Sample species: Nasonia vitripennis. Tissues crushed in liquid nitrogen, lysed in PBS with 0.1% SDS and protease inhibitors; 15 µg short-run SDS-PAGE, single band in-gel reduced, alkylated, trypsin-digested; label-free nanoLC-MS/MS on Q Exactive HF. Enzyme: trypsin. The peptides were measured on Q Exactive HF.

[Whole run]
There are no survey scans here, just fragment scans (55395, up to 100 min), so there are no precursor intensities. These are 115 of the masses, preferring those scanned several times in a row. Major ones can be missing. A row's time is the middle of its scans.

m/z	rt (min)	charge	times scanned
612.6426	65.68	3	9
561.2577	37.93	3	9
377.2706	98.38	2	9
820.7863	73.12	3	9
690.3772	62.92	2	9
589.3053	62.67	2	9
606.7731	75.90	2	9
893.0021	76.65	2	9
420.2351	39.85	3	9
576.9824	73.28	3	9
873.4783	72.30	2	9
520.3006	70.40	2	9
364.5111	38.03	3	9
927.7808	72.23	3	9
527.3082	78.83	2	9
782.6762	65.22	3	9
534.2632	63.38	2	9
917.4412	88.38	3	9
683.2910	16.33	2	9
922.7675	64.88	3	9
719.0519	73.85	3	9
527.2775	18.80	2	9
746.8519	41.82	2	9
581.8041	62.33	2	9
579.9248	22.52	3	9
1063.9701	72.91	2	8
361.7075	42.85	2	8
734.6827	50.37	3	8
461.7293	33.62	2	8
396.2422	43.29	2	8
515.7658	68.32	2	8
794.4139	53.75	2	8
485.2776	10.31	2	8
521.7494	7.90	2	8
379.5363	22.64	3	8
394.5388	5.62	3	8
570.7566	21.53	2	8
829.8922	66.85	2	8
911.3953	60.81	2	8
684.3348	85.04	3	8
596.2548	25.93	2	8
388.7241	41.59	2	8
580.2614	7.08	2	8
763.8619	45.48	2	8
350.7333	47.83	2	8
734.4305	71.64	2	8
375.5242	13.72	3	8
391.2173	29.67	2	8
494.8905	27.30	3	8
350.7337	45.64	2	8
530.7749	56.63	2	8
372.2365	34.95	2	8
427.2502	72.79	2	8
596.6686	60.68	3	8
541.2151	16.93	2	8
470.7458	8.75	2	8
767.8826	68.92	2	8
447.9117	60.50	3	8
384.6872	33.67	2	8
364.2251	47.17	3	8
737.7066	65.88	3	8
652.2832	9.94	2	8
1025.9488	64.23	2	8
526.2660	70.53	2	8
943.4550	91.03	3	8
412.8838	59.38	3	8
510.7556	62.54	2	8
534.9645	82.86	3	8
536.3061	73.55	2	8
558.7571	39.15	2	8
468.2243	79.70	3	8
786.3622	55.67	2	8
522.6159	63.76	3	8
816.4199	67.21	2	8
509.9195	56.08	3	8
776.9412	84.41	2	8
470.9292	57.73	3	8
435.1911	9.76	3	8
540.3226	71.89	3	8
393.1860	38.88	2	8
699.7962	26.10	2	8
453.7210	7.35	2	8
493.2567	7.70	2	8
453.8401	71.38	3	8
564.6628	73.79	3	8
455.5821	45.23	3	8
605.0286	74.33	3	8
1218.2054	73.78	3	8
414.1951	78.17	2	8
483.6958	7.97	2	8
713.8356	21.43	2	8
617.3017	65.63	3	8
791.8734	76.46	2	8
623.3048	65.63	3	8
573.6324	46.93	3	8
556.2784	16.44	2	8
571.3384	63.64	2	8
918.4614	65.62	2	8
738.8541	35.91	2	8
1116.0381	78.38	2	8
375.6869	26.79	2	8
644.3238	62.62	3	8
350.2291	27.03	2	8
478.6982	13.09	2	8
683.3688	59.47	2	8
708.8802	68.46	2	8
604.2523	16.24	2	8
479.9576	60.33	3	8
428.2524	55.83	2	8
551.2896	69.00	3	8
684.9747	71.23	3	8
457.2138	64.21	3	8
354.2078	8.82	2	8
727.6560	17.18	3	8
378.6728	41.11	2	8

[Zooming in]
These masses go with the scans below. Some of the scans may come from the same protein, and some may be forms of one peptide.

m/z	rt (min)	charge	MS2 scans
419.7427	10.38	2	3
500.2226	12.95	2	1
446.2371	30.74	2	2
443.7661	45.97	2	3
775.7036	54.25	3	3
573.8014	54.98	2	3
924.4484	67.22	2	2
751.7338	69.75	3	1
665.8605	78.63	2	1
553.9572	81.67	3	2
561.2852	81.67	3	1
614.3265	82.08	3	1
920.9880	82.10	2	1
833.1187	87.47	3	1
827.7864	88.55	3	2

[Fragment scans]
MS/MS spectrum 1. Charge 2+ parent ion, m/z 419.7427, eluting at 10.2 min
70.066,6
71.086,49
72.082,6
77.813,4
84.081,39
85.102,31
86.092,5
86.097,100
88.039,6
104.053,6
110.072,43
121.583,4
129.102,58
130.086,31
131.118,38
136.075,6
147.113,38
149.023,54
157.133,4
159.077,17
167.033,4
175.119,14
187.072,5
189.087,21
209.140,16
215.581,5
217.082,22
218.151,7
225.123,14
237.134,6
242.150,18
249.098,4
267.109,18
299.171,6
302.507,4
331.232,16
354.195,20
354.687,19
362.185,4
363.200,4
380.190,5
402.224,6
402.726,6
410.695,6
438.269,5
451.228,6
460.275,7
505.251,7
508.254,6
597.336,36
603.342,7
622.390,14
Shortlist: {"LQHELAK": "99%"}
From: Uncharacterized protein (A0A7M7R1K7)
Fragment annotation: {"147.113": "y1", "218.151": "y2", "331.232": "y3", "460.275": "y4", "597.336": "y5", "299.171": "y5++", "363.200": "y6++", "242.150": "b2", "508.254": "b4", "129.102": "y1-H2O", "130.086": "y1-NH3", "354.195": "y6-H2O++", "354.687": "y6-NH3++", "225.123": "b2-NH3", "362.185": "b3-NH3", "249.098": "int(HE-H2O)", "267.109": "int(HE)", "380.190": "int(HEL)", "451.228": "int(HELA)", "84.081": "immonium K-NH3", "86.097": "immonium L/I", "110.072": "immonium H"}

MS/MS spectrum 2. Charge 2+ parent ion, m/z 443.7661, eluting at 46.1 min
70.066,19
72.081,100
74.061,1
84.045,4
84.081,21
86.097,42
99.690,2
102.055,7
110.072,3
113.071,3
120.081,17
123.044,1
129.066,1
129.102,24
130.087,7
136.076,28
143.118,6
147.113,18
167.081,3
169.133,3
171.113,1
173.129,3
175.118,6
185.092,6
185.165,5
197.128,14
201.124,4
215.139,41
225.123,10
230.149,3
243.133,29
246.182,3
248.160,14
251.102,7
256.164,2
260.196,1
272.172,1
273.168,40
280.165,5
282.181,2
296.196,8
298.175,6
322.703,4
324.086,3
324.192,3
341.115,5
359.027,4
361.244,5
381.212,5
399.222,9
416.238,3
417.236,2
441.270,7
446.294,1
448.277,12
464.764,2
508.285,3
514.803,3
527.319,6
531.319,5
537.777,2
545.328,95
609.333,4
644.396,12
Shortlist: {"ELVPSLTK": "99%"}
From: Uncharacterized protein (A0A7M7R1K7)
Fragment annotation: {"147.113": "y1", "248.160": "y2", "361.244": "y3", "448.277": "y4", "545.328": "y5", "273.168": "y5++", "644.396": "y6", "322.703": "y6++", "243.133": "b2", "129.102": "y1-H2O", "130.087": "y1-NH3", "230.149": "y2-H2O", "527.319": "y5-H2O", "225.123": "b2-H2O", "324.192": "b3-H2O", "102.055": "a1", "215.139": "a2", "167.081": "int(PS-H2O)", "169.133": "int(VP-CO)", "173.129": "int(SL-CO)", "185.092": "int(PS)", "197.128": "int(VP)", "201.124": "int(SL)", "280.165": "int(PSL-H2O)", "298.175": "int(PSL)", "399.222": "int(PSLT)", "70.066": "immonium P", "72.081": "immonium V", "74.061": "immonium T", "84.045": "immonium E-H2O", "84.081": "immonium K-NH3", "86.097": "immonium L/I"}

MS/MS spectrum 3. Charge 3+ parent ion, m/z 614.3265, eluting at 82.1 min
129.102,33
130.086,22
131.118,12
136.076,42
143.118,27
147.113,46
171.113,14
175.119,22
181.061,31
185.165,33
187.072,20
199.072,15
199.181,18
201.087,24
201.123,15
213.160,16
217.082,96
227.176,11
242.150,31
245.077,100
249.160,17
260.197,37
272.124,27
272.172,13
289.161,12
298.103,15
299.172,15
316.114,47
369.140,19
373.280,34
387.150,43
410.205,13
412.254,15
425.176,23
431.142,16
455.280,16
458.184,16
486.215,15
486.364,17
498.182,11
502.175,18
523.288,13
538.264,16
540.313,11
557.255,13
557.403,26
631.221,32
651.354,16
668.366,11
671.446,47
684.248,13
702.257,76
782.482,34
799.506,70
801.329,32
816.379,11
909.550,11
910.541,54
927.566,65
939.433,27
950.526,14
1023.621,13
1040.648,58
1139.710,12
Shortlist: {"DEADAEAVLQQNALLLK": "99%"}
From: Uncharacterized protein (A0A7M7R1K7)
Fragment annotation: {"147.113": "y1", "260.197": "y2", "373.280": "y3", "486.364": "y4", "557.403": "y5", "671.446": "y6", "799.506": "y7", "927.566": "y8", "1040.648": "y9", "1139.710": "y10", "245.077": "b2", "316.114": "b3", "431.142": "b4", "502.175": "b5", "631.221": "b6", "702.257": "b7", "801.329": "b8", "129.102": "y1-H2O", "130.086": "y1-NH3", "782.482": "y7-NH3", "910.541": "y8-NH3", "1023.621": "y9-NH3", "298.103": "b3-H2O", "684.248": "b7-H2O", "217.082": "a2", "143.118": "int(AV-CO)", "171.113": "int(AV)", "185.165": "int(VL-CO)", "187.072": "int(AD)", "199.181": "int(LL-CO)", "201.087": "int(EA)", "213.160": "int(VL)", "227.176": "int(LL)", "242.150": "int(LQ)", "272.124": "int(AEA)", "299.172": "int(NAL)", "387.150": "int(EADA)", "412.254": "int(AVLQ)"}

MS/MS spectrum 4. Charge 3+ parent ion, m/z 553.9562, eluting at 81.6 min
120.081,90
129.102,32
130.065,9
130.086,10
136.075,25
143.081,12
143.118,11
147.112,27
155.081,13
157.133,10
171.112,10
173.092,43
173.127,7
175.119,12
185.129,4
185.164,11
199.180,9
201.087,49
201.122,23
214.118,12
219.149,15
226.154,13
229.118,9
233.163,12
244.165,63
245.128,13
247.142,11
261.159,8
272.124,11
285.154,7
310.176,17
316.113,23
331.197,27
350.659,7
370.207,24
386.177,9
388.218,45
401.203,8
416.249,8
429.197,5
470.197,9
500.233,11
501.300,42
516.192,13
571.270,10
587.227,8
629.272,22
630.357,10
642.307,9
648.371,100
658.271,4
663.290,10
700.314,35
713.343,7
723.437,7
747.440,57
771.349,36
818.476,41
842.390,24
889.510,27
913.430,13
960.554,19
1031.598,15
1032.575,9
Shortlist: {"AEAEDIAAAAVFLGSPK": "99%"}
From: Uncharacterized protein (A0A7M7R1K7)
Fragment annotation: {"147.112": "y1", "244.165": "y2", "331.197": "y3", "388.218": "y4", "501.300": "y5", "648.371": "y6", "747.440": "y7", "818.476": "y8", "889.510": "y9", "960.554": "y10", "630.357": "y13++", "201.087": "b2", "272.124": "b3", "516.192": "b5", "629.272": "b6", "700.314": "b7", "771.349": "b8", "842.390": "b9", "913.430": "b10", "129.102": "y1-H2O", "130.086": "y1-NH3", "226.154": "y2-H2O", "370.207": "y4-H2O", "173.092": "a2", "143.081": "int(AA)", "143.118": "int(AV-CO)", "157.133": "int(IA-CO)", "171.112": "int(AV)", "185.129": "int(IA)", "201.122": "int(DI-CO)", "214.118": "int(AAA)", "219.149": "int(VF-CO)", "229.118": "int(DI)", "233.163": "int(FL-CO)", "247.142": "int(VF)", "261.159": "int(FL)", "285.154": "int(AAAA)", "316.113": "int(AED)", "429.197": "int(AEDI)", "120.081": "immonium F"}

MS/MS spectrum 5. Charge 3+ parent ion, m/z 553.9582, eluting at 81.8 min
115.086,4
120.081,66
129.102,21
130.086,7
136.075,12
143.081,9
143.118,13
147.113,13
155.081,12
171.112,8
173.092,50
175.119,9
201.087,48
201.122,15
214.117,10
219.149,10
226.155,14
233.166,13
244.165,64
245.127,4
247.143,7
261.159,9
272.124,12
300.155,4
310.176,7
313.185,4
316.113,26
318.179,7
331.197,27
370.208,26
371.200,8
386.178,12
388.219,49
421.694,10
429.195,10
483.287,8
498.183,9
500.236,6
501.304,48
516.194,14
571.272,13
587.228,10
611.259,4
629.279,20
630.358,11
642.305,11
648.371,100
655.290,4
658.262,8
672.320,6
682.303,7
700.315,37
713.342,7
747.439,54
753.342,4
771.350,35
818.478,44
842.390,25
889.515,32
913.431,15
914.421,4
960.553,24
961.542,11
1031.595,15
The same precursor as scan 4 and at about the same time. Recurring here: scan 4's y4, y5, y6, y7, y8, y9, y10 and y13++.
Shortlist: {"AEAEDIAAAAVFLGSPK": "99%"}
From: Uncharacterized protein (A0A7M7R1K7)
Fragment annotation: {"147.113": "y1", "244.165": "y2", "331.197": "y3", "388.219": "y4", "501.304": "y5", "648.371": "y6", "747.439": "y7", "818.478": "y8", "889.515": "y9", "960.553": "y10", "1031.595": "y11", "630.358": "y13++", "201.087": "b2", "272.124": "b3", "516.194": "b5", "629.279": "b6", "700.315": "b7", "771.350": "b8", "842.390": "b9", "913.431": "b10", "129.102": "y1-H2O", "130.086": "y1-NH3", "226.155": "y2-H2O", "313.185": "y3-H2O", "370.208": "y4-H2O", "498.183": "b5-H2O", "682.303": "b7-H2O", "753.342": "b8-H2O", "173.092": "a2", "672.320": "a7", "115.086": "int(AA-CO)", "143.081": "int(AA)", "143.118": "int(AV-CO)", "171.112": "int(AV)", "214.117": "int(AAA)", "219.149": "int(VF-CO)", "233.166": "int(FL-CO)", "247.143": "int(VF)", "261.159": "int(FL)", "300.155": "int(DIA)", "316.113": "int(AED)", "318.179": "int(AVF)", "429.195": "int(AEDI)", "120.081": "immonium F"}

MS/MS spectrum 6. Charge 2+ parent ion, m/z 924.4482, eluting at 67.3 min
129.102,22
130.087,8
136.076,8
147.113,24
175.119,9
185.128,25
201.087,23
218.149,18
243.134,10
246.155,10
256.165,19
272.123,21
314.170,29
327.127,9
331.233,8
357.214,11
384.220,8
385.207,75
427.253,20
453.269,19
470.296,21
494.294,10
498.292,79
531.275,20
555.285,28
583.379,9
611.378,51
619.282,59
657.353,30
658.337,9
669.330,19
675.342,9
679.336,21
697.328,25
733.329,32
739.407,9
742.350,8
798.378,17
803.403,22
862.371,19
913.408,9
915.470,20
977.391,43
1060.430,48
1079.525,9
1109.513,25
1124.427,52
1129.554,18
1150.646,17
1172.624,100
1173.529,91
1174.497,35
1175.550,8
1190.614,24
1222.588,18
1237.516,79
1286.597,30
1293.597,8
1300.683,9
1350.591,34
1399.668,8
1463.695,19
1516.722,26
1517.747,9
Shortlist: {"LAAELILM[+15.9949]DENPEM[+15.9949]AR": "99%"}
From: Uncharacterized protein (A0A7M7R1K7)
Fragment annotation: {"175.119": "y1", "246.155": "y2", "619.282": "y5", "733.329": "y6", "862.371": "y7", "977.391": "y8", "1124.427": "y9", "1237.516": "y10", "1350.591": "y11", "1463.695": "y12", "185.128": "b2", "256.165": "b3", "385.207": "b4", "498.292": "b5", "611.378": "b6", "555.285": "y5-CH4SO", "669.330": "y6-CH4SO", "798.378": "y7-CH4SO", "1060.430": "y9-CH4SO", "1286.597": "y11-CH4SO", "357.214": "a4", "470.296": "a5", "583.379": "a6", "272.123": "int(AAE)", "314.170": "int(AEL)", "427.253": "int(AELI)"}

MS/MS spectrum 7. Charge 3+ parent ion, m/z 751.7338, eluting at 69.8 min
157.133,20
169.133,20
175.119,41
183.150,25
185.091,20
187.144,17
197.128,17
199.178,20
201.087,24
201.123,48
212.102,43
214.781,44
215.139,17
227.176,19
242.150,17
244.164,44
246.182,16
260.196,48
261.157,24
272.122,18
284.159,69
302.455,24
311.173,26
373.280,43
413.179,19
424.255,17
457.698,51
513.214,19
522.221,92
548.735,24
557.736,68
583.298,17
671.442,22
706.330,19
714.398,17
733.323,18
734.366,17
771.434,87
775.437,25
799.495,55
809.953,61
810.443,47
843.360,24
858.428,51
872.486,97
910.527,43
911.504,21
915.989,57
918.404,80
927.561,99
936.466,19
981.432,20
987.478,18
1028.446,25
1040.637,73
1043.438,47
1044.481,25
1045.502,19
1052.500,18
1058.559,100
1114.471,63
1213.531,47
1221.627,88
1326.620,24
Against scan 3, the neutral mass is about 412.22 Da heavier. Shared peaks include that scan's y2, y3, y6, y7, y8 and y9. Moved by the same mass: scan 3's b4 to 843.360 (b7 here), b6 to 1043.438 (b9 here), b7 to 1114.471 (b10 here), b8 to 1213.531 (b11 here).
Shortlist: {"QQRDEADAEAVLQQNALLLK": "99%"}
From: Uncharacterized protein (A0A7M7R1K7)
Fragment annotation: {"260.196": "y2", "373.280": "y3", "187.144": "y3++", "671.442": "y6", "799.495": "y7", "927.561": "y8", "1040.637": "y9", "843.360": "b7", "457.698": "b8++", "1043.438": "b9", "522.221": "b9++", "1114.471": "b10", "557.736": "b10++", "1213.531": "b11", "1326.620": "b12", "910.527": "y8-NH3", "413.179": "b7-H2O++", "513.214": "b9-H2O++", "548.735": "b10-H2O++", "272.122": "int(AEA)"}

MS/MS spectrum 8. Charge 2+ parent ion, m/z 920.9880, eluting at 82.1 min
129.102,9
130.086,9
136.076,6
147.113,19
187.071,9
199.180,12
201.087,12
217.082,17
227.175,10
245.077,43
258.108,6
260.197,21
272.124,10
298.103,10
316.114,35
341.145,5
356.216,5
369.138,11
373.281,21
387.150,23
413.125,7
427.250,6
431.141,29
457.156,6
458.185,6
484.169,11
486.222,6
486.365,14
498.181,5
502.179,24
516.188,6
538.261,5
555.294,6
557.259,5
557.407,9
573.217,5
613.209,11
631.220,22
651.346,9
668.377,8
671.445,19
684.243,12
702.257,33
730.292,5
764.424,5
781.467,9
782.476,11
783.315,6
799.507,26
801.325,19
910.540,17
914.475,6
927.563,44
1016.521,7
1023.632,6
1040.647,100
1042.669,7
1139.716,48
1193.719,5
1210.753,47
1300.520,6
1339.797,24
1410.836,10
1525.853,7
The same neutral mass as scan 3, at another charge and at about the same time. Shared peaks include that scan's y3, y4, y5, y6, y7, y8, y9 and y10.
Shortlist: {"DEADAEAVLQQNALLLK": "99%"}
From: Uncharacterized protein (A0A7M7R1K7)
Fragment annotation: {"147.113": "y1", "260.197": "y2", "373.281": "y3", "486.365": "y4", "557.407": "y5", "671.445": "y6", "799.507": "y7", "927.563": "y8", "1040.647": "y9", "1139.716": "y10", "1210.753": "y11", "1339.797": "y12", "1410.836": "y13", "1525.853": "y14", "245.077": "b2", "316.114": "b3", "431.141": "b4", "502.179": "b5", "631.220": "b6", "702.257": "b7", "801.325": "b8", "129.102": "y1-H2O", "130.086": "y1-NH3", "782.476": "y7-NH3", "910.540": "y8-NH3", "1193.719": "y11-NH3", "298.103": "b3-H2O", "484.169": "b5-H2O", "613.209": "b6-H2O", "684.243": "b7-H2O", "783.315": "b8-H2O", "217.082": "a2", "187.071": "int(AD)", "199.180": "int(LL-CO)", "201.087": "int(EA)", "227.175": "int(LL)", "258.108": "int(ADA)", "272.124": "int(AEA)", "387.150": "int(EADA)"}

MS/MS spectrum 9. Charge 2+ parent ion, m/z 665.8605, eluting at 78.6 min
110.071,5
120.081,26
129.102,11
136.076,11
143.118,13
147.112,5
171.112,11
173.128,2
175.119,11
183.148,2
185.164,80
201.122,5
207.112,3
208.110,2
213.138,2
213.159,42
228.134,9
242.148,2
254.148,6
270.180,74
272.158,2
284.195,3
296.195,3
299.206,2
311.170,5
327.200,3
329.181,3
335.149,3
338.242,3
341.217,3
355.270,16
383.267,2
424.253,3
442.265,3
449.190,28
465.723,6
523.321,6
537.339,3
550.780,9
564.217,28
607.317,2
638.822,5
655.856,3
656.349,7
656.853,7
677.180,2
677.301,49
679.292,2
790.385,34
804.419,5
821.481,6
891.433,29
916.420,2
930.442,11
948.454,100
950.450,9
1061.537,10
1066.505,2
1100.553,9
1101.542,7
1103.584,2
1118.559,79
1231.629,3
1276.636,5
Shortlist: {"VLGLGTLLDNC[+57.0215]R": "99%"}
From: Uncharacterized protein (A0A7M7R1K7)
Fragment annotation: {"175.119": "y1", "335.149": "y2", "449.190": "y3", "564.217": "y4", "677.301": "y5", "790.385": "y6", "891.433": "y7", "948.454": "y8", "1061.537": "y9", "1118.559": "y10", "213.159": "b2", "270.180": "b3", "383.267": "b4", "930.442": "y8-H2O", "465.723": "y8-H2O++", "1100.553": "y10-H2O", "1101.542": "y10-NH3", "550.780": "y10-H2O++", "607.317": "y11-H2O++", "523.321": "b6-H2O", "185.164": "a2", "355.270": "a4", "656.853": "precursor-H2O++", "143.118": "int(LG-CO)", "171.112": "int(LG)", "228.134": "int(GLG)", "254.148": "int(LGT-H2O)", "272.158": "int(LGT)", "284.195": "int(LGL)", "329.181": "int(GLGT)", "341.217": "int(LGLG)"}

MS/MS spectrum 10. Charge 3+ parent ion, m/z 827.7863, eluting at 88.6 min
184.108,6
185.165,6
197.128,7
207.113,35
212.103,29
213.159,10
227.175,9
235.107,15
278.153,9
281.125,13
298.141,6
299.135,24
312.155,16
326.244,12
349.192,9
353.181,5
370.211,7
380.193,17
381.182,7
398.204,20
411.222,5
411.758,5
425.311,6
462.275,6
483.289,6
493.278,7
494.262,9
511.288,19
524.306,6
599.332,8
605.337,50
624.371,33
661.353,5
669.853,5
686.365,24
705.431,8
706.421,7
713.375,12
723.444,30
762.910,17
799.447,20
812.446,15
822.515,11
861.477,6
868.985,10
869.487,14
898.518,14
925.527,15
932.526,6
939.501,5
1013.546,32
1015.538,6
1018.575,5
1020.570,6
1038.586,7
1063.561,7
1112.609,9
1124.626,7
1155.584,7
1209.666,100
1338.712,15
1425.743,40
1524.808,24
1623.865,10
Shortlist: {"YAPNSVLLVVSEPVDVLSHLAMK": "99%"}
From: Uncharacterized protein (A0A7M7R1K7)
Fragment annotation: {"278.153": "y2", "349.192": "y3", "462.275": "y4", "599.332": "y5", "686.365": "y6", "799.447": "y7", "898.518": "y8", "1013.546": "y9", "1112.609": "y10", "1209.666": "y11", "605.337": "y11++", "1338.712": "y12", "669.853": "y12++", "1425.743": "y13", "713.375": "y13++", "1524.808": "y14", "762.910": "y14++", "1623.865": "y15", "812.446": "y15++", "868.985": "y16++", "925.527": "y17++", "1018.575": "y19++", "235.107": "b2", "207.113": "a2", "184.108": "int(PN-CO)", "185.165": "int(VL-CO)", "197.128": "int(PV)", "212.103": "int(PN)", "213.159": "int(VL)", "227.175": "int(LL)", "281.125": "int(PNS-H2O)", "299.135": "int(PNS)", "312.155": "int(PVD)", "326.244": "int(VLL)", "398.204": "int(PNSV)", "411.222": "int(PVDV)", "425.311": "int(VLLV)", "511.288": "int(PNSVL)", "524.306": "int(PVDVL)", "624.371": "int(PNSVLL)", "869.487": "y16++ isotope"}

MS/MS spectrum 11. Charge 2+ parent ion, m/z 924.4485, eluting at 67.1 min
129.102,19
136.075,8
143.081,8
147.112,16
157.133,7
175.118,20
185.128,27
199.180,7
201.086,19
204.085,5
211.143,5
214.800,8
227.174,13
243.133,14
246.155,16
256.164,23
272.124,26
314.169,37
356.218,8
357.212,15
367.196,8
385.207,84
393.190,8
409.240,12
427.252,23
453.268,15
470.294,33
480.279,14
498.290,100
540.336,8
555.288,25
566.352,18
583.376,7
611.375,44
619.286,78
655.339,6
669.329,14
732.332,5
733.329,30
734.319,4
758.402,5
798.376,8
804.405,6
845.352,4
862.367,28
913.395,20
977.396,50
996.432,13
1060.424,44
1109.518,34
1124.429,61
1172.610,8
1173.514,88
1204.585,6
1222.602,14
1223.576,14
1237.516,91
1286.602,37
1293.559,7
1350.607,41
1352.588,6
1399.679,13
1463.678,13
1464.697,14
The same precursor as scan 6 and at about the same time. Recurring here: that scan's y5, y6, y7, y8, y9, y10, y11 and y12.
Shortlist: {"LAAELILM[+15.9949]DENPEM[+15.9949]AR": "99%"}
From: Uncharacterized protein (A0A7M7R1K7)
Fragment annotation: {"175.118": "y1", "246.155": "y2", "393.190": "y3", "619.286": "y5", "733.329": "y6", "862.367": "y7", "977.396": "y8", "1124.429": "y9", "1237.516": "y10", "1350.607": "y11", "1463.678": "y12", "185.128": "b2", "256.164": "b3", "385.207": "b4", "498.290": "b5", "611.375": "b6", "555.288": "y5-CH4SO", "669.329": "y6-CH4SO", "798.376": "y7-CH4SO", "845.352": "y7-NH3", "913.395": "y8-CH4SO", "1173.514": "y10-CH4SO", "1286.602": "y11-CH4SO", "1399.679": "y12-CH4SO", "367.196": "b4-H2O", "480.279": "b5-H2O", "157.133": "a2", "357.212": "a4", "470.294": "a5", "583.376": "a6", "143.081": "int(AA)", "199.180": "int(LI-CO)", "201.086": "int(AE)", "227.174": "int(LI)", "243.133": "int(EL)", "272.124": "int(AAE)", "314.169": "int(AEL)", "356.218": "int(ELI)", "427.252": "int(AELI)"}

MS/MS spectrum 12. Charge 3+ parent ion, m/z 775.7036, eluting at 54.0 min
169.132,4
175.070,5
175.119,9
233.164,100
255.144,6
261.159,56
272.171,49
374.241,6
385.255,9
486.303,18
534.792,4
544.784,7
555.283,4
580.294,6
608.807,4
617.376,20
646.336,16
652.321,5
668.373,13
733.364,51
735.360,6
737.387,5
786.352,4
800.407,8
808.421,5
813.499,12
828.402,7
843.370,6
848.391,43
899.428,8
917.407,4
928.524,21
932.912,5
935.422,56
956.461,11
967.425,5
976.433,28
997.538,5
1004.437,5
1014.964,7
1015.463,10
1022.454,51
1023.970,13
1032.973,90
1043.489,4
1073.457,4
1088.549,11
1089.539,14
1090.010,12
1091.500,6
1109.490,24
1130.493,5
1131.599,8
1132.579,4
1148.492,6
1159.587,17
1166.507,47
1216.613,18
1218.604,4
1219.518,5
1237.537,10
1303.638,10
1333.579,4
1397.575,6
Shortlist: {"FLLSRPVDC[+57.0215]AGSSSDSC[+57.0215]TLPR": "99%"}
From: Uncharacterized protein (A0A7M7R1K7)
Fragment annotation: {"175.119": "y1", "272.171": "y2", "385.255": "y3", "486.303": "y4", "646.336": "y5", "733.364": "y6", "848.391": "y7", "935.422": "y8", "1022.454": "y9", "1109.490": "y10", "1166.507": "y11", "1237.537": "y12", "1397.575": "y13", "932.912": "y17++", "976.433": "y18++", "1032.973": "y19++", "261.159": "b2", "374.241": "b3", "617.376": "b5", "813.499": "b7", "928.524": "b8", "1088.549": "b9", "544.784": "b9++", "1159.587": "b10", "580.294": "b10++", "1216.613": "b11", "608.807": "b11++", "1303.638": "b12", "652.321": "b12++", "255.144": "y2-NH3", "917.407": "y8-H2O", "1004.437": "y9-H2O", "1148.492": "y11-H2O", "967.425": "y18-H2O++", "1023.970": "y19-H2O++", "233.164": "a2", "1131.599": "a10", "175.070": "int(SS)"}

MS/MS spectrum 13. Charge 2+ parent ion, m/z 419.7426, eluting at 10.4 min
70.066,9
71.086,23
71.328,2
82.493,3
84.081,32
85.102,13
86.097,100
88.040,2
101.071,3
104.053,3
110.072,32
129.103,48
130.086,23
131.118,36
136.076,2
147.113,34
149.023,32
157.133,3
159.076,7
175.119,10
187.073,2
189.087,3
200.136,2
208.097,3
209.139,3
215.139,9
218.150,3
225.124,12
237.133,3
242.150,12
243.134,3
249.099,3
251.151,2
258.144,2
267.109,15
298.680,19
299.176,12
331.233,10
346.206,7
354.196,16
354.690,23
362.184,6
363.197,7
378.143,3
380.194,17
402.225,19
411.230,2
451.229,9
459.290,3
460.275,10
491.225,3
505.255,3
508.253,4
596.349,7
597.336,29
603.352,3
The same precursor as scan 1 and at about the same time. Recurring here: scan 1's b4, y1, y2, y3, y4, y5, y5++ and y6++.
Shortlist: {"LQHELAK": "99%"}
From: Uncharacterized protein (A0A7M7R1K7)
Fragment annotation: {"147.113": "y1", "218.150": "y2", "331.233": "y3", "460.275": "y4", "597.336": "y5", "299.176": "y5++", "363.197": "y6++", "242.150": "b2", "508.253": "b4", "129.103": "y1-H2O", "130.086": "y1-NH3", "354.196": "y6-H2O++", "354.690": "y6-NH3++", "225.124": "b2-NH3", "362.184": "b3-NH3", "491.225": "b4-NH3", "411.230": "precursor-NH3++", "215.139": "int(EL-CO)", "243.134": "int(EL)", "249.099": "int(HE-H2O)", "267.109": "int(HE)", "380.194": "int(HEL)", "451.229": "int(HELA)", "84.081": "immonium K-NH3", "86.097": "immonium L/I", "101.071": "immonium Q", "110.072": "immonium H"}

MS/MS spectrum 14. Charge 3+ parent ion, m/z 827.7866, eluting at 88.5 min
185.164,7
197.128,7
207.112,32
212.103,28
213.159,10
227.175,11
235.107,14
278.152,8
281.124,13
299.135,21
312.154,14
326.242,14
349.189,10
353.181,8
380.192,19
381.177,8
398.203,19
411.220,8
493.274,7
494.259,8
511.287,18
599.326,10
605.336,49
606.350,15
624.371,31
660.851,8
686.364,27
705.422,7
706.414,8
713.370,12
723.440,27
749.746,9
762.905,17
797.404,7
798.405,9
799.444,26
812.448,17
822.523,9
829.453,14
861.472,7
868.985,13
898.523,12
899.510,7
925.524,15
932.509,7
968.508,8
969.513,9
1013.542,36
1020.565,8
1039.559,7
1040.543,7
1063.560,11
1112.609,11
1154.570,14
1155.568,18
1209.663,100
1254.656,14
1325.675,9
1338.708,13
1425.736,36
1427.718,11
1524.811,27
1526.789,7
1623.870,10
Same precursor as scan 10 and at about the same time. Shared peaks include that scan's y13, y13++, y14, y14++, y15, y15++, y16++ and y17++.
Shortlist: {"YAPNSVLLVVSEPVDVLSHLAMK": "99%"}
From: Uncharacterized protein (A0A7M7R1K7)
Fragment annotation: {"278.152": "y2", "349.189": "y3", "599.326": "y5", "686.364": "y6", "799.444": "y7", "898.523": "y8", "1013.542": "y9", "1112.609": "y10", "1209.663": "y11", "605.336": "y11++", "1338.708": "y12", "1425.736": "y13", "713.370": "y13++", "1524.811": "y14", "762.905": "y14++", "1623.870": "y15", "812.448": "y15++", "868.985": "y16++", "925.524": "y17++", "749.746": "y21+++", "235.107": "b2", "660.851": "y12-H2O++", "1254.656": "b12-H2O", "207.112": "a2", "185.164": "int(VL-CO)", "197.128": "int(PV)", "212.103": "int(PN)", "213.159": "int(VL)", "227.175": "int(LL)", "281.124": "int(PNS-H2O)", "299.135": "int(PNS)", "312.154": "int(PVD)", "326.242": "int(VLL)", "398.203": "int(PNSV)", "411.220": "int(PVDV)", "511.287": "int(PNSVL)", "624.371": "int(PNSVLL)"}

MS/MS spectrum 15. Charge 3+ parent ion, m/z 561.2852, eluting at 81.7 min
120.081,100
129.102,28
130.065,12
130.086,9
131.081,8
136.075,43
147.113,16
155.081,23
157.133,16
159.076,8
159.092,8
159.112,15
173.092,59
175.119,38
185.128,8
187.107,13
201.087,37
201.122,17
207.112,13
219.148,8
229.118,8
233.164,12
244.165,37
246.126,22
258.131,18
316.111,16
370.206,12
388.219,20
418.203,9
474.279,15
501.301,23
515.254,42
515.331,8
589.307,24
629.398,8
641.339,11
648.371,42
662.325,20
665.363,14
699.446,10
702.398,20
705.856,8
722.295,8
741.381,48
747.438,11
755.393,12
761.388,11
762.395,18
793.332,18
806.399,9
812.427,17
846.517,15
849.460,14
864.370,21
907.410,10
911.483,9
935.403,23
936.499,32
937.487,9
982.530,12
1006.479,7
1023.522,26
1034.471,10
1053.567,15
Relative to scan 5, the neutral mass is about 21.98 Da heavier. Shared peaks include that scan's b2, y1, y2, y4, y5, y6 and y7. Shifted by that mass, divided by the ion's charge: scan 5's b7 to 722.295, b8 to 793.332, b9 to 864.370, b10 to 935.403, y13++ to 641.339.
Shortlist: {"AEAEDIAAAAVFLGSPK + a sodium ion in place of a proton (+21.982 Da) (site open)": "90%"}
From: Uncharacterized protein (A0A7M7R1K7)
Fragment annotation: {"147.113": "y1", "244.165": "y2", "388.219": "y4", "501.301": "y5", "648.371": "y6", "747.438": "y7", "641.339": "y13++", "741.381": "y15++", "201.087": "b2", "722.295": "b7", "793.332": "b8", "864.370": "b9", "935.403": "b10", "1034.471": "b11", "129.102": "y1-H2O", "130.086": "y1-NH3", "370.206": "y4-H2O", "173.092": "a2", "907.410": "a10", "1006.479": "a11", "157.133": "int(IA-CO)", "185.128": "int(IA)", "120.081": "immonium F"}

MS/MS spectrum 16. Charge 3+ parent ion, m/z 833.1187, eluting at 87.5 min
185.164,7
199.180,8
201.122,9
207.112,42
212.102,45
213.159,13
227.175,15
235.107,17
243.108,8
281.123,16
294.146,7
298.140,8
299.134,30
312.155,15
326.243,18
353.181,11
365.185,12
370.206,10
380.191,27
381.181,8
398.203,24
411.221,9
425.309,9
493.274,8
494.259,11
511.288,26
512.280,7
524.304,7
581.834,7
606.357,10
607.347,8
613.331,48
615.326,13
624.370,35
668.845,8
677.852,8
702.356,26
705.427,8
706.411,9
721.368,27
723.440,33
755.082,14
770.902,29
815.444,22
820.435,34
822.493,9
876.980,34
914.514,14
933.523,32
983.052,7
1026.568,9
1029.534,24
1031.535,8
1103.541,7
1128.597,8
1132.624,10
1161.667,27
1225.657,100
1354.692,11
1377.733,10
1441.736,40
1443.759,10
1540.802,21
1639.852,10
Relative to scan 14, this peptide measures about 16.00 Da heavier. Shared peaks include that scan's b2. Moved by the same mass: that scan's y2 to 294.146, y3 to 365.185, y5 to 615.326, y6 to 702.356, y7 to 815.444.
Shortlist: {"YAPNSVLLVVSEPVDVLSHLAM[+15.9949]K": "99%"}
From: Uncharacterized protein (A0A7M7R1K7)
Fragment annotation: {"294.146": "y2", "365.185": "y3", "615.326": "y5", "702.356": "y6", "815.444": "y7", "914.514": "y8", "1029.534": "y9", "1128.597": "y10", "1225.657": "y11", "613.331": "y11++", "1354.692": "y12", "677.852": "y12++", "1441.736": "y13", "721.368": "y13++", "1540.802": "y14", "770.902": "y14++", "1639.852": "y15", "820.435": "y15++", "876.980": "y16++", "933.523": "y17++", "983.052": "y18++", "1026.568": "y19++", "755.082": "y21+++", "235.107": "b2", "668.845": "y12-H2O++", "1377.733": "y13-CH4SO", "207.112": "a2", "185.164": "int(VL-CO)", "199.180": "int(LL-CO)", "201.122": "int(LS)", "212.102": "int(PN)", "213.159": "int(VL)", "227.175": "int(LL)", "281.123": "int(PNS-H2O)", "299.134": "int(PNS)", "312.155": "int(PVD)", "326.243": "int(VLL)", "398.203": "int(PNSV)", "411.221": "int(PVDV)", "425.309": "int(VLLV)", "511.288": "int(PNSVL)", "524.304": "int(PVDVL)", "624.370": "int(PNSVLL)"}

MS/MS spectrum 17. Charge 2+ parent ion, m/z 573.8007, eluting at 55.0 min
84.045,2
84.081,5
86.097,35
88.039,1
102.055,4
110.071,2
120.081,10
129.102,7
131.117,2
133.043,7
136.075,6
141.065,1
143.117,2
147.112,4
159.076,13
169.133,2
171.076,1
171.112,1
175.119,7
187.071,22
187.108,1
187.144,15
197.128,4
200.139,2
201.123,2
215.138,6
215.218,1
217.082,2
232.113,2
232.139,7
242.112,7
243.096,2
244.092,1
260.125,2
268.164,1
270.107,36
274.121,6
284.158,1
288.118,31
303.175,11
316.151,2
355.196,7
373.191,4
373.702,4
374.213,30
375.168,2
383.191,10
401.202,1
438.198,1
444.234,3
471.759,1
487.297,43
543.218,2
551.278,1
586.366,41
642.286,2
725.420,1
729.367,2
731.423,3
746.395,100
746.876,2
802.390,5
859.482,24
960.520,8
Shortlist: {"DATLC[+57.0215]VIAAGR": "99%"}
From: Uncharacterized protein (A0A7M7R1K7)
Fragment annotation: {"175.119": "y1", "232.139": "y2", "303.175": "y3", "374.213": "y4", "487.297": "y5", "586.366": "y6", "746.395": "y7", "373.702": "y7++", "859.482": "y8", "960.520": "y9", "187.071": "b2", "288.118": "b3", "401.202": "b4", "729.367": "y7-NH3", "471.759": "y9-H2O++", "270.107": "b3-H2O", "383.191": "b4-H2O", "543.218": "b5-H2O", "642.286": "b6-H2O", "88.039": "a1", "159.076": "a2", "260.125": "a3", "187.144": "int(TL-CO)", "197.128": "int(TL-H2O)", "215.138": "int(TL)", "274.121": "int(LC[+57.0215])", "373.191": "int(LC[+57.0215]V)", "375.168": "int(TLC[+57.0215])", "86.097": "immonium L/I", "133.043": "immonium C(cam)"}

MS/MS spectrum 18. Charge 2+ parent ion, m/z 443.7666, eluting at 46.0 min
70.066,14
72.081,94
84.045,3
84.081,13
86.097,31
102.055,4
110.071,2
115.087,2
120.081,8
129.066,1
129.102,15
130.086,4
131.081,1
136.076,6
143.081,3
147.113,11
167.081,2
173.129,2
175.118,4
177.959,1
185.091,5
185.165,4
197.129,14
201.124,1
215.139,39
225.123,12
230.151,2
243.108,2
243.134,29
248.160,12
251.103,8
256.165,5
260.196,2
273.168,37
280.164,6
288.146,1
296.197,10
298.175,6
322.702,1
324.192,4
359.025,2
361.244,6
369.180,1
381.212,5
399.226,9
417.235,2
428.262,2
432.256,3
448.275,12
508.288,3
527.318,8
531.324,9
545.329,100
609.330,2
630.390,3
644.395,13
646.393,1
Same precursor as scan 2 and at about the same time. Shared peaks include that scan's y1, y2, y3, y4, y5, y5++, y6 and y6++.
Shortlist: {"ELVPSLTK": "99%"}
From: Uncharacterized protein (A0A7M7R1K7)
Fragment annotation: {"147.113": "y1", "248.160": "y2", "361.244": "y3", "448.275": "y4", "545.329": "y5", "273.168": "y5++", "644.395": "y6", "322.702": "y6++", "243.134": "b2", "129.102": "y1-H2O", "130.086": "y1-NH3", "230.151": "y2-H2O", "527.318": "y5-H2O", "225.123": "b2-H2O", "324.192": "b3-H2O", "102.055": "a1", "215.139": "a2", "167.081": "int(PS-H2O)", "173.129": "int(SL-CO)", "185.091": "int(PS)", "197.129": "int(VP)", "201.124": "int(SL)", "280.164": "int(PSL-H2O)", "298.175": "int(PSL)", "399.226": "int(PSLT)", "70.066": "immonium P", "72.081": "immonium V", "84.045": "immonium E-H2O", "84.081": "immonium K-NH3", "86.097": "immonium L/I"}

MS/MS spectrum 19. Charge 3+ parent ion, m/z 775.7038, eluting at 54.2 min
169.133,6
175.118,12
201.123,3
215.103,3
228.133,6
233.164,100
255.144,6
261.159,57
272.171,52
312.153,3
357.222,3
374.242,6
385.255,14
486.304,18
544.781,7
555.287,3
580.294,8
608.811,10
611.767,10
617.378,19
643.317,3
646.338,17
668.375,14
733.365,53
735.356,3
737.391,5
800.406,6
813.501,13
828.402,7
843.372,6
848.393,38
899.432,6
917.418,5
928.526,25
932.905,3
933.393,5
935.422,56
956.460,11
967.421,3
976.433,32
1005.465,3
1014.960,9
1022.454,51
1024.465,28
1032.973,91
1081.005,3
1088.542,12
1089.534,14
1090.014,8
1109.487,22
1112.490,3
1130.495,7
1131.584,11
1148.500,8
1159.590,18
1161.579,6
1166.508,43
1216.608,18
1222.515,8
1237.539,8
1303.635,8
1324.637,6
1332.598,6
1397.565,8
Same precursor as scan 12 and at about the same time. The peaks in common include that scan's y9, y10, y11, y12, y13, y17++, y18++ and y19++.
Shortlist: {"FLLSRPVDC[+57.0215]AGSSSDSC[+57.0215]TLPR": "99%"}
From: Uncharacterized protein (A0A7M7R1K7)
Fragment annotation: {"175.118": "y1", "272.171": "y2", "385.255": "y3", "486.304": "y4", "646.338": "y5", "733.365": "y6", "848.393": "y7", "935.422": "y8", "1022.454": "y9", "1109.487": "y10", "1166.508": "y11", "1237.539": "y12", "1397.565": "y13", "932.905": "y17++", "976.433": "y18++", "1032.973": "y19++", "261.159": "b2", "374.242": "b3", "617.378": "b5", "813.501": "b7", "928.526": "b8", "1088.542": "b9", "544.781": "b9++", "1159.590": "b10", "580.294": "b10++", "1216.608": "b11", "608.811": "b11++", "1303.635": "b12", "255.144": "y2-NH3", "917.418": "y8-H2O", "1148.500": "y11-H2O", "967.421": "y18-H2O++", "1024.465": "y19-NH3++", "1081.005": "y20-NH3++", "643.317": "b12-H2O++", "233.164": "a2", "201.123": "int(LS)", "215.103": "int(VD)", "312.153": "int(PVD)", "357.222": "int(LSR)"}

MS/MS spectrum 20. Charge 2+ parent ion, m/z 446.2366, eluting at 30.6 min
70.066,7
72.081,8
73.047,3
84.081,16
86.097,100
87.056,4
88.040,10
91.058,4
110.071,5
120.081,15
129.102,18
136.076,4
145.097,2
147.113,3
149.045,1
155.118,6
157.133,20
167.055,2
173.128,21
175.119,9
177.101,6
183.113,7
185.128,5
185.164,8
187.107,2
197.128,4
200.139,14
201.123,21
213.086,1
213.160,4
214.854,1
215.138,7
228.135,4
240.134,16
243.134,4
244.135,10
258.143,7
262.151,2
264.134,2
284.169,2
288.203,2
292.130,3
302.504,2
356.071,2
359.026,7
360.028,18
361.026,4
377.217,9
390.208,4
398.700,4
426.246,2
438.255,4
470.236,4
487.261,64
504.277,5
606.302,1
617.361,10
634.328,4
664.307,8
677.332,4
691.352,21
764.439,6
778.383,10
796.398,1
Shortlist: {"LSGFPSQR": "99%"}
From: Uncharacterized protein (A0A7M7R1K7)
Fragment annotation: {"175.119": "y1", "390.208": "y3", "487.261": "y4", "244.135": "y4++", "634.328": "y5", "691.352": "y6", "778.383": "y7", "201.123": "b2", "258.143": "b3", "470.236": "y4-NH3", "183.113": "b2-H2O", "240.134": "b3-H2O", "173.128": "a2", "292.130": "int(SGF)", "70.066": "immonium P", "86.097": "immonium L/I", "120.081": "immonium F"}

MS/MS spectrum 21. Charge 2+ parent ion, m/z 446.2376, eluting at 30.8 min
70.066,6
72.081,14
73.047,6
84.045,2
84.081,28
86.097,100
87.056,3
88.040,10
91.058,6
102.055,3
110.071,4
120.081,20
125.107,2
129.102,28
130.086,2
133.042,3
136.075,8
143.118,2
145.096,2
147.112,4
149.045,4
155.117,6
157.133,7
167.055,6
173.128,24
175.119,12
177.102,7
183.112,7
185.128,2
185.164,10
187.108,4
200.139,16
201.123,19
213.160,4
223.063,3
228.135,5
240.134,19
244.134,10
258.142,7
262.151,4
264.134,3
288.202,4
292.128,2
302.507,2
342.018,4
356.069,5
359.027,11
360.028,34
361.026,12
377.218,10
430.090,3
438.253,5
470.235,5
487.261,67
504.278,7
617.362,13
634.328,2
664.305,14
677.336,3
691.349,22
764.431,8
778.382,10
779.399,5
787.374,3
The same precursor as scan 20 and at about the same time. Recurring here: that scan's b2, b3, y1, y4, y4++, y5, y6 and y7.
Shortlist: {"LSGFPSQR": "99%"}
From: Uncharacterized protein (A0A7M7R1K7)
Fragment annotation: {"175.119": "y1", "487.261": "y4", "244.134": "y4++", "634.328": "y5", "691.349": "y6", "778.382": "y7", "201.123": "b2", "258.142": "b3", "470.235": "y4-NH3", "183.112": "b2-H2O", "240.134": "b3-H2O", "173.128": "a2", "292.128": "int(SGF)", "70.066": "immonium P", "84.045": "immonium Q-NH3", "86.097": "immonium L/I", "120.081": "immonium F"}

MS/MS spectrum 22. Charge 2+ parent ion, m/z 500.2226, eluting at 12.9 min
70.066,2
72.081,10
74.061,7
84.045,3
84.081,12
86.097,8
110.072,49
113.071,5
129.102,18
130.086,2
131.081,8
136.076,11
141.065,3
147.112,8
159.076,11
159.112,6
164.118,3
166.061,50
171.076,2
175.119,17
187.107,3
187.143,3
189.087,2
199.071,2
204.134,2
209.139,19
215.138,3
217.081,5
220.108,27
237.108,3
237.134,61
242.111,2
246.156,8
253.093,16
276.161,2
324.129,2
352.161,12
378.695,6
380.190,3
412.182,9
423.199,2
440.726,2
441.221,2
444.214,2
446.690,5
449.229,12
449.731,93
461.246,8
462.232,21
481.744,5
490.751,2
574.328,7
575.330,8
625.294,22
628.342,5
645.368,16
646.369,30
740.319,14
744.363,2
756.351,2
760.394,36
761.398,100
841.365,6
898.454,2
Shortlist: {"ASTDYSEAR": "99%"}
From: Uncharacterized protein (A0A7M7R1K7)
Fragment annotation: {"175.119": "y1", "246.156": "y2", "462.232": "y4", "625.294": "y5", "740.319": "y6", "841.365": "y7", "159.076": "b2", "412.182": "y7-H2O++", "141.065": "b2-H2O", "242.111": "b3-H2O", "131.081": "a2", "74.061": "immonium T", "84.045": "immonium E-H2O", "136.076": "immonium Y"}
Probable second peptide in the scan: VHDALNATR (2+, m/z 498.76): b2 237.134, b3 352.161, b4 423.199, y4 461.246, y5 574.328, y6 645.368, y7 760.394

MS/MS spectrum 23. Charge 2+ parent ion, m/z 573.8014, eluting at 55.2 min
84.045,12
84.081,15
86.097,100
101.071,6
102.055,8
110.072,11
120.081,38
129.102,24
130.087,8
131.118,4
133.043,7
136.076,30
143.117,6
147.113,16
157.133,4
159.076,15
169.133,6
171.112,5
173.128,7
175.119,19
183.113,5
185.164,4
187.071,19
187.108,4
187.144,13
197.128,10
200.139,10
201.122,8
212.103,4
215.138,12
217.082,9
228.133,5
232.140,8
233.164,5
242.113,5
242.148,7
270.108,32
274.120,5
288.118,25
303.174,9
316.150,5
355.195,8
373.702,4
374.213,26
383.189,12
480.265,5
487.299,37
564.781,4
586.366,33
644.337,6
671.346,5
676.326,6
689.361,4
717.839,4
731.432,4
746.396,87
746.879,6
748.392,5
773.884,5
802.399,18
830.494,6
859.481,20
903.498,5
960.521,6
Same precursor as scan 17 and at about the same time. Recurring here: that scan's y3, y4, y5, y6, y7, y7++, y8 and y9.
Shortlist: {"DATLC[+57.0215]VIAAGR": "99%"}
From: Uncharacterized protein (A0A7M7R1K7)
Fragment annotation: {"175.119": "y1", "232.140": "y2", "303.174": "y3", "374.213": "y4", "487.299": "y5", "586.366": "y6", "746.396": "y7", "373.702": "y7++", "859.481": "y8", "960.521": "y9", "187.071": "b2", "288.118": "b3", "270.108": "b3-H2O", "383.189": "b4-H2O", "159.076": "a2", "187.144": "int(TL-CO)", "197.128": "int(TL-H2O)", "215.138": "int(TL)", "274.120": "int(LC[+57.0215])", "86.097": "immonium L/I", "133.043": "immonium C(cam)"}

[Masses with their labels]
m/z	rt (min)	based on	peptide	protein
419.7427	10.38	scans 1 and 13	LQHELAK	Uncharacterized protein (A0A7M7R1K7)
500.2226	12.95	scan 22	ASTDYSEAR	Uncharacterized protein (A0A7M7R1K7)
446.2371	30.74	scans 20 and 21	LSGFPSQR	Uncharacterized protein (A0A7M7R1K7)
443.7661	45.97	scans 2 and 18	ELVPSLTK	Uncharacterized protein (A0A7M7R1K7)
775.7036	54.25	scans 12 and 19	FLLSRPVDC[+57.0215]AGSSSDSC[+57.0215]TLPR	Uncharacterized protein (A0A7M7R1K7)
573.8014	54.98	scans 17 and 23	DATLC[+57.0215]VIAAGR	Uncharacterized protein (A0A7M7R1K7)
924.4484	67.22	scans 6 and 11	LAAELILM[+15.9949]DENPEM[+15.9949]AR	Uncharacterized protein (A0A7M7R1K7)
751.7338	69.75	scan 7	QQRDEADAEAVLQQNALLLK	Uncharacterized protein (A0A7M7R1K7)
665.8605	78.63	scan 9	VLGLGTLLDNC[+57.0215]R	Uncharacterized protein (A0A7M7R1K7)
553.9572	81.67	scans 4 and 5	AEAEDIAAAAVFLGSPK	Uncharacterized protein (A0A7M7R1K7)
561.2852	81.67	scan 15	AEAEDIAAAAVFLGSPK and a sodium ion in place of a proton (+21.982 Da), position not fixed by the fragments	Uncharacterized protein (A0A7M7R1K7)
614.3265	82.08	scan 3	DEADAEAVLQQNALLLK	Uncharacterized protein (A0A7M7R1K7)
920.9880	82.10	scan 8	DEADAEAVLQQNALLLK	Uncharacterized protein (A0A7M7R1K7)
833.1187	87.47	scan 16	YAPNSVLLVVSEPVDVLSHLAM[+15.9949]K	Uncharacterized protein (A0A7M7R1K7)
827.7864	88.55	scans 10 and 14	YAPNSVLLVVSEPVDVLSHLAMK	Uncharacterized protein (A0A7M7R1K7)

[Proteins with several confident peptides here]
- Scans 1, 2, 3, 4, 5, 6, 7, 8, 9, 10, 11, 12, 13, 14, 15, 16, 17, 18, 19, 20, 21, 22 and 23: 12 peptides of Uncharacterized protein (A0A7M7R1K7). These scans cover residues 18-38, 62-94 and 97-194 of its 353 residues.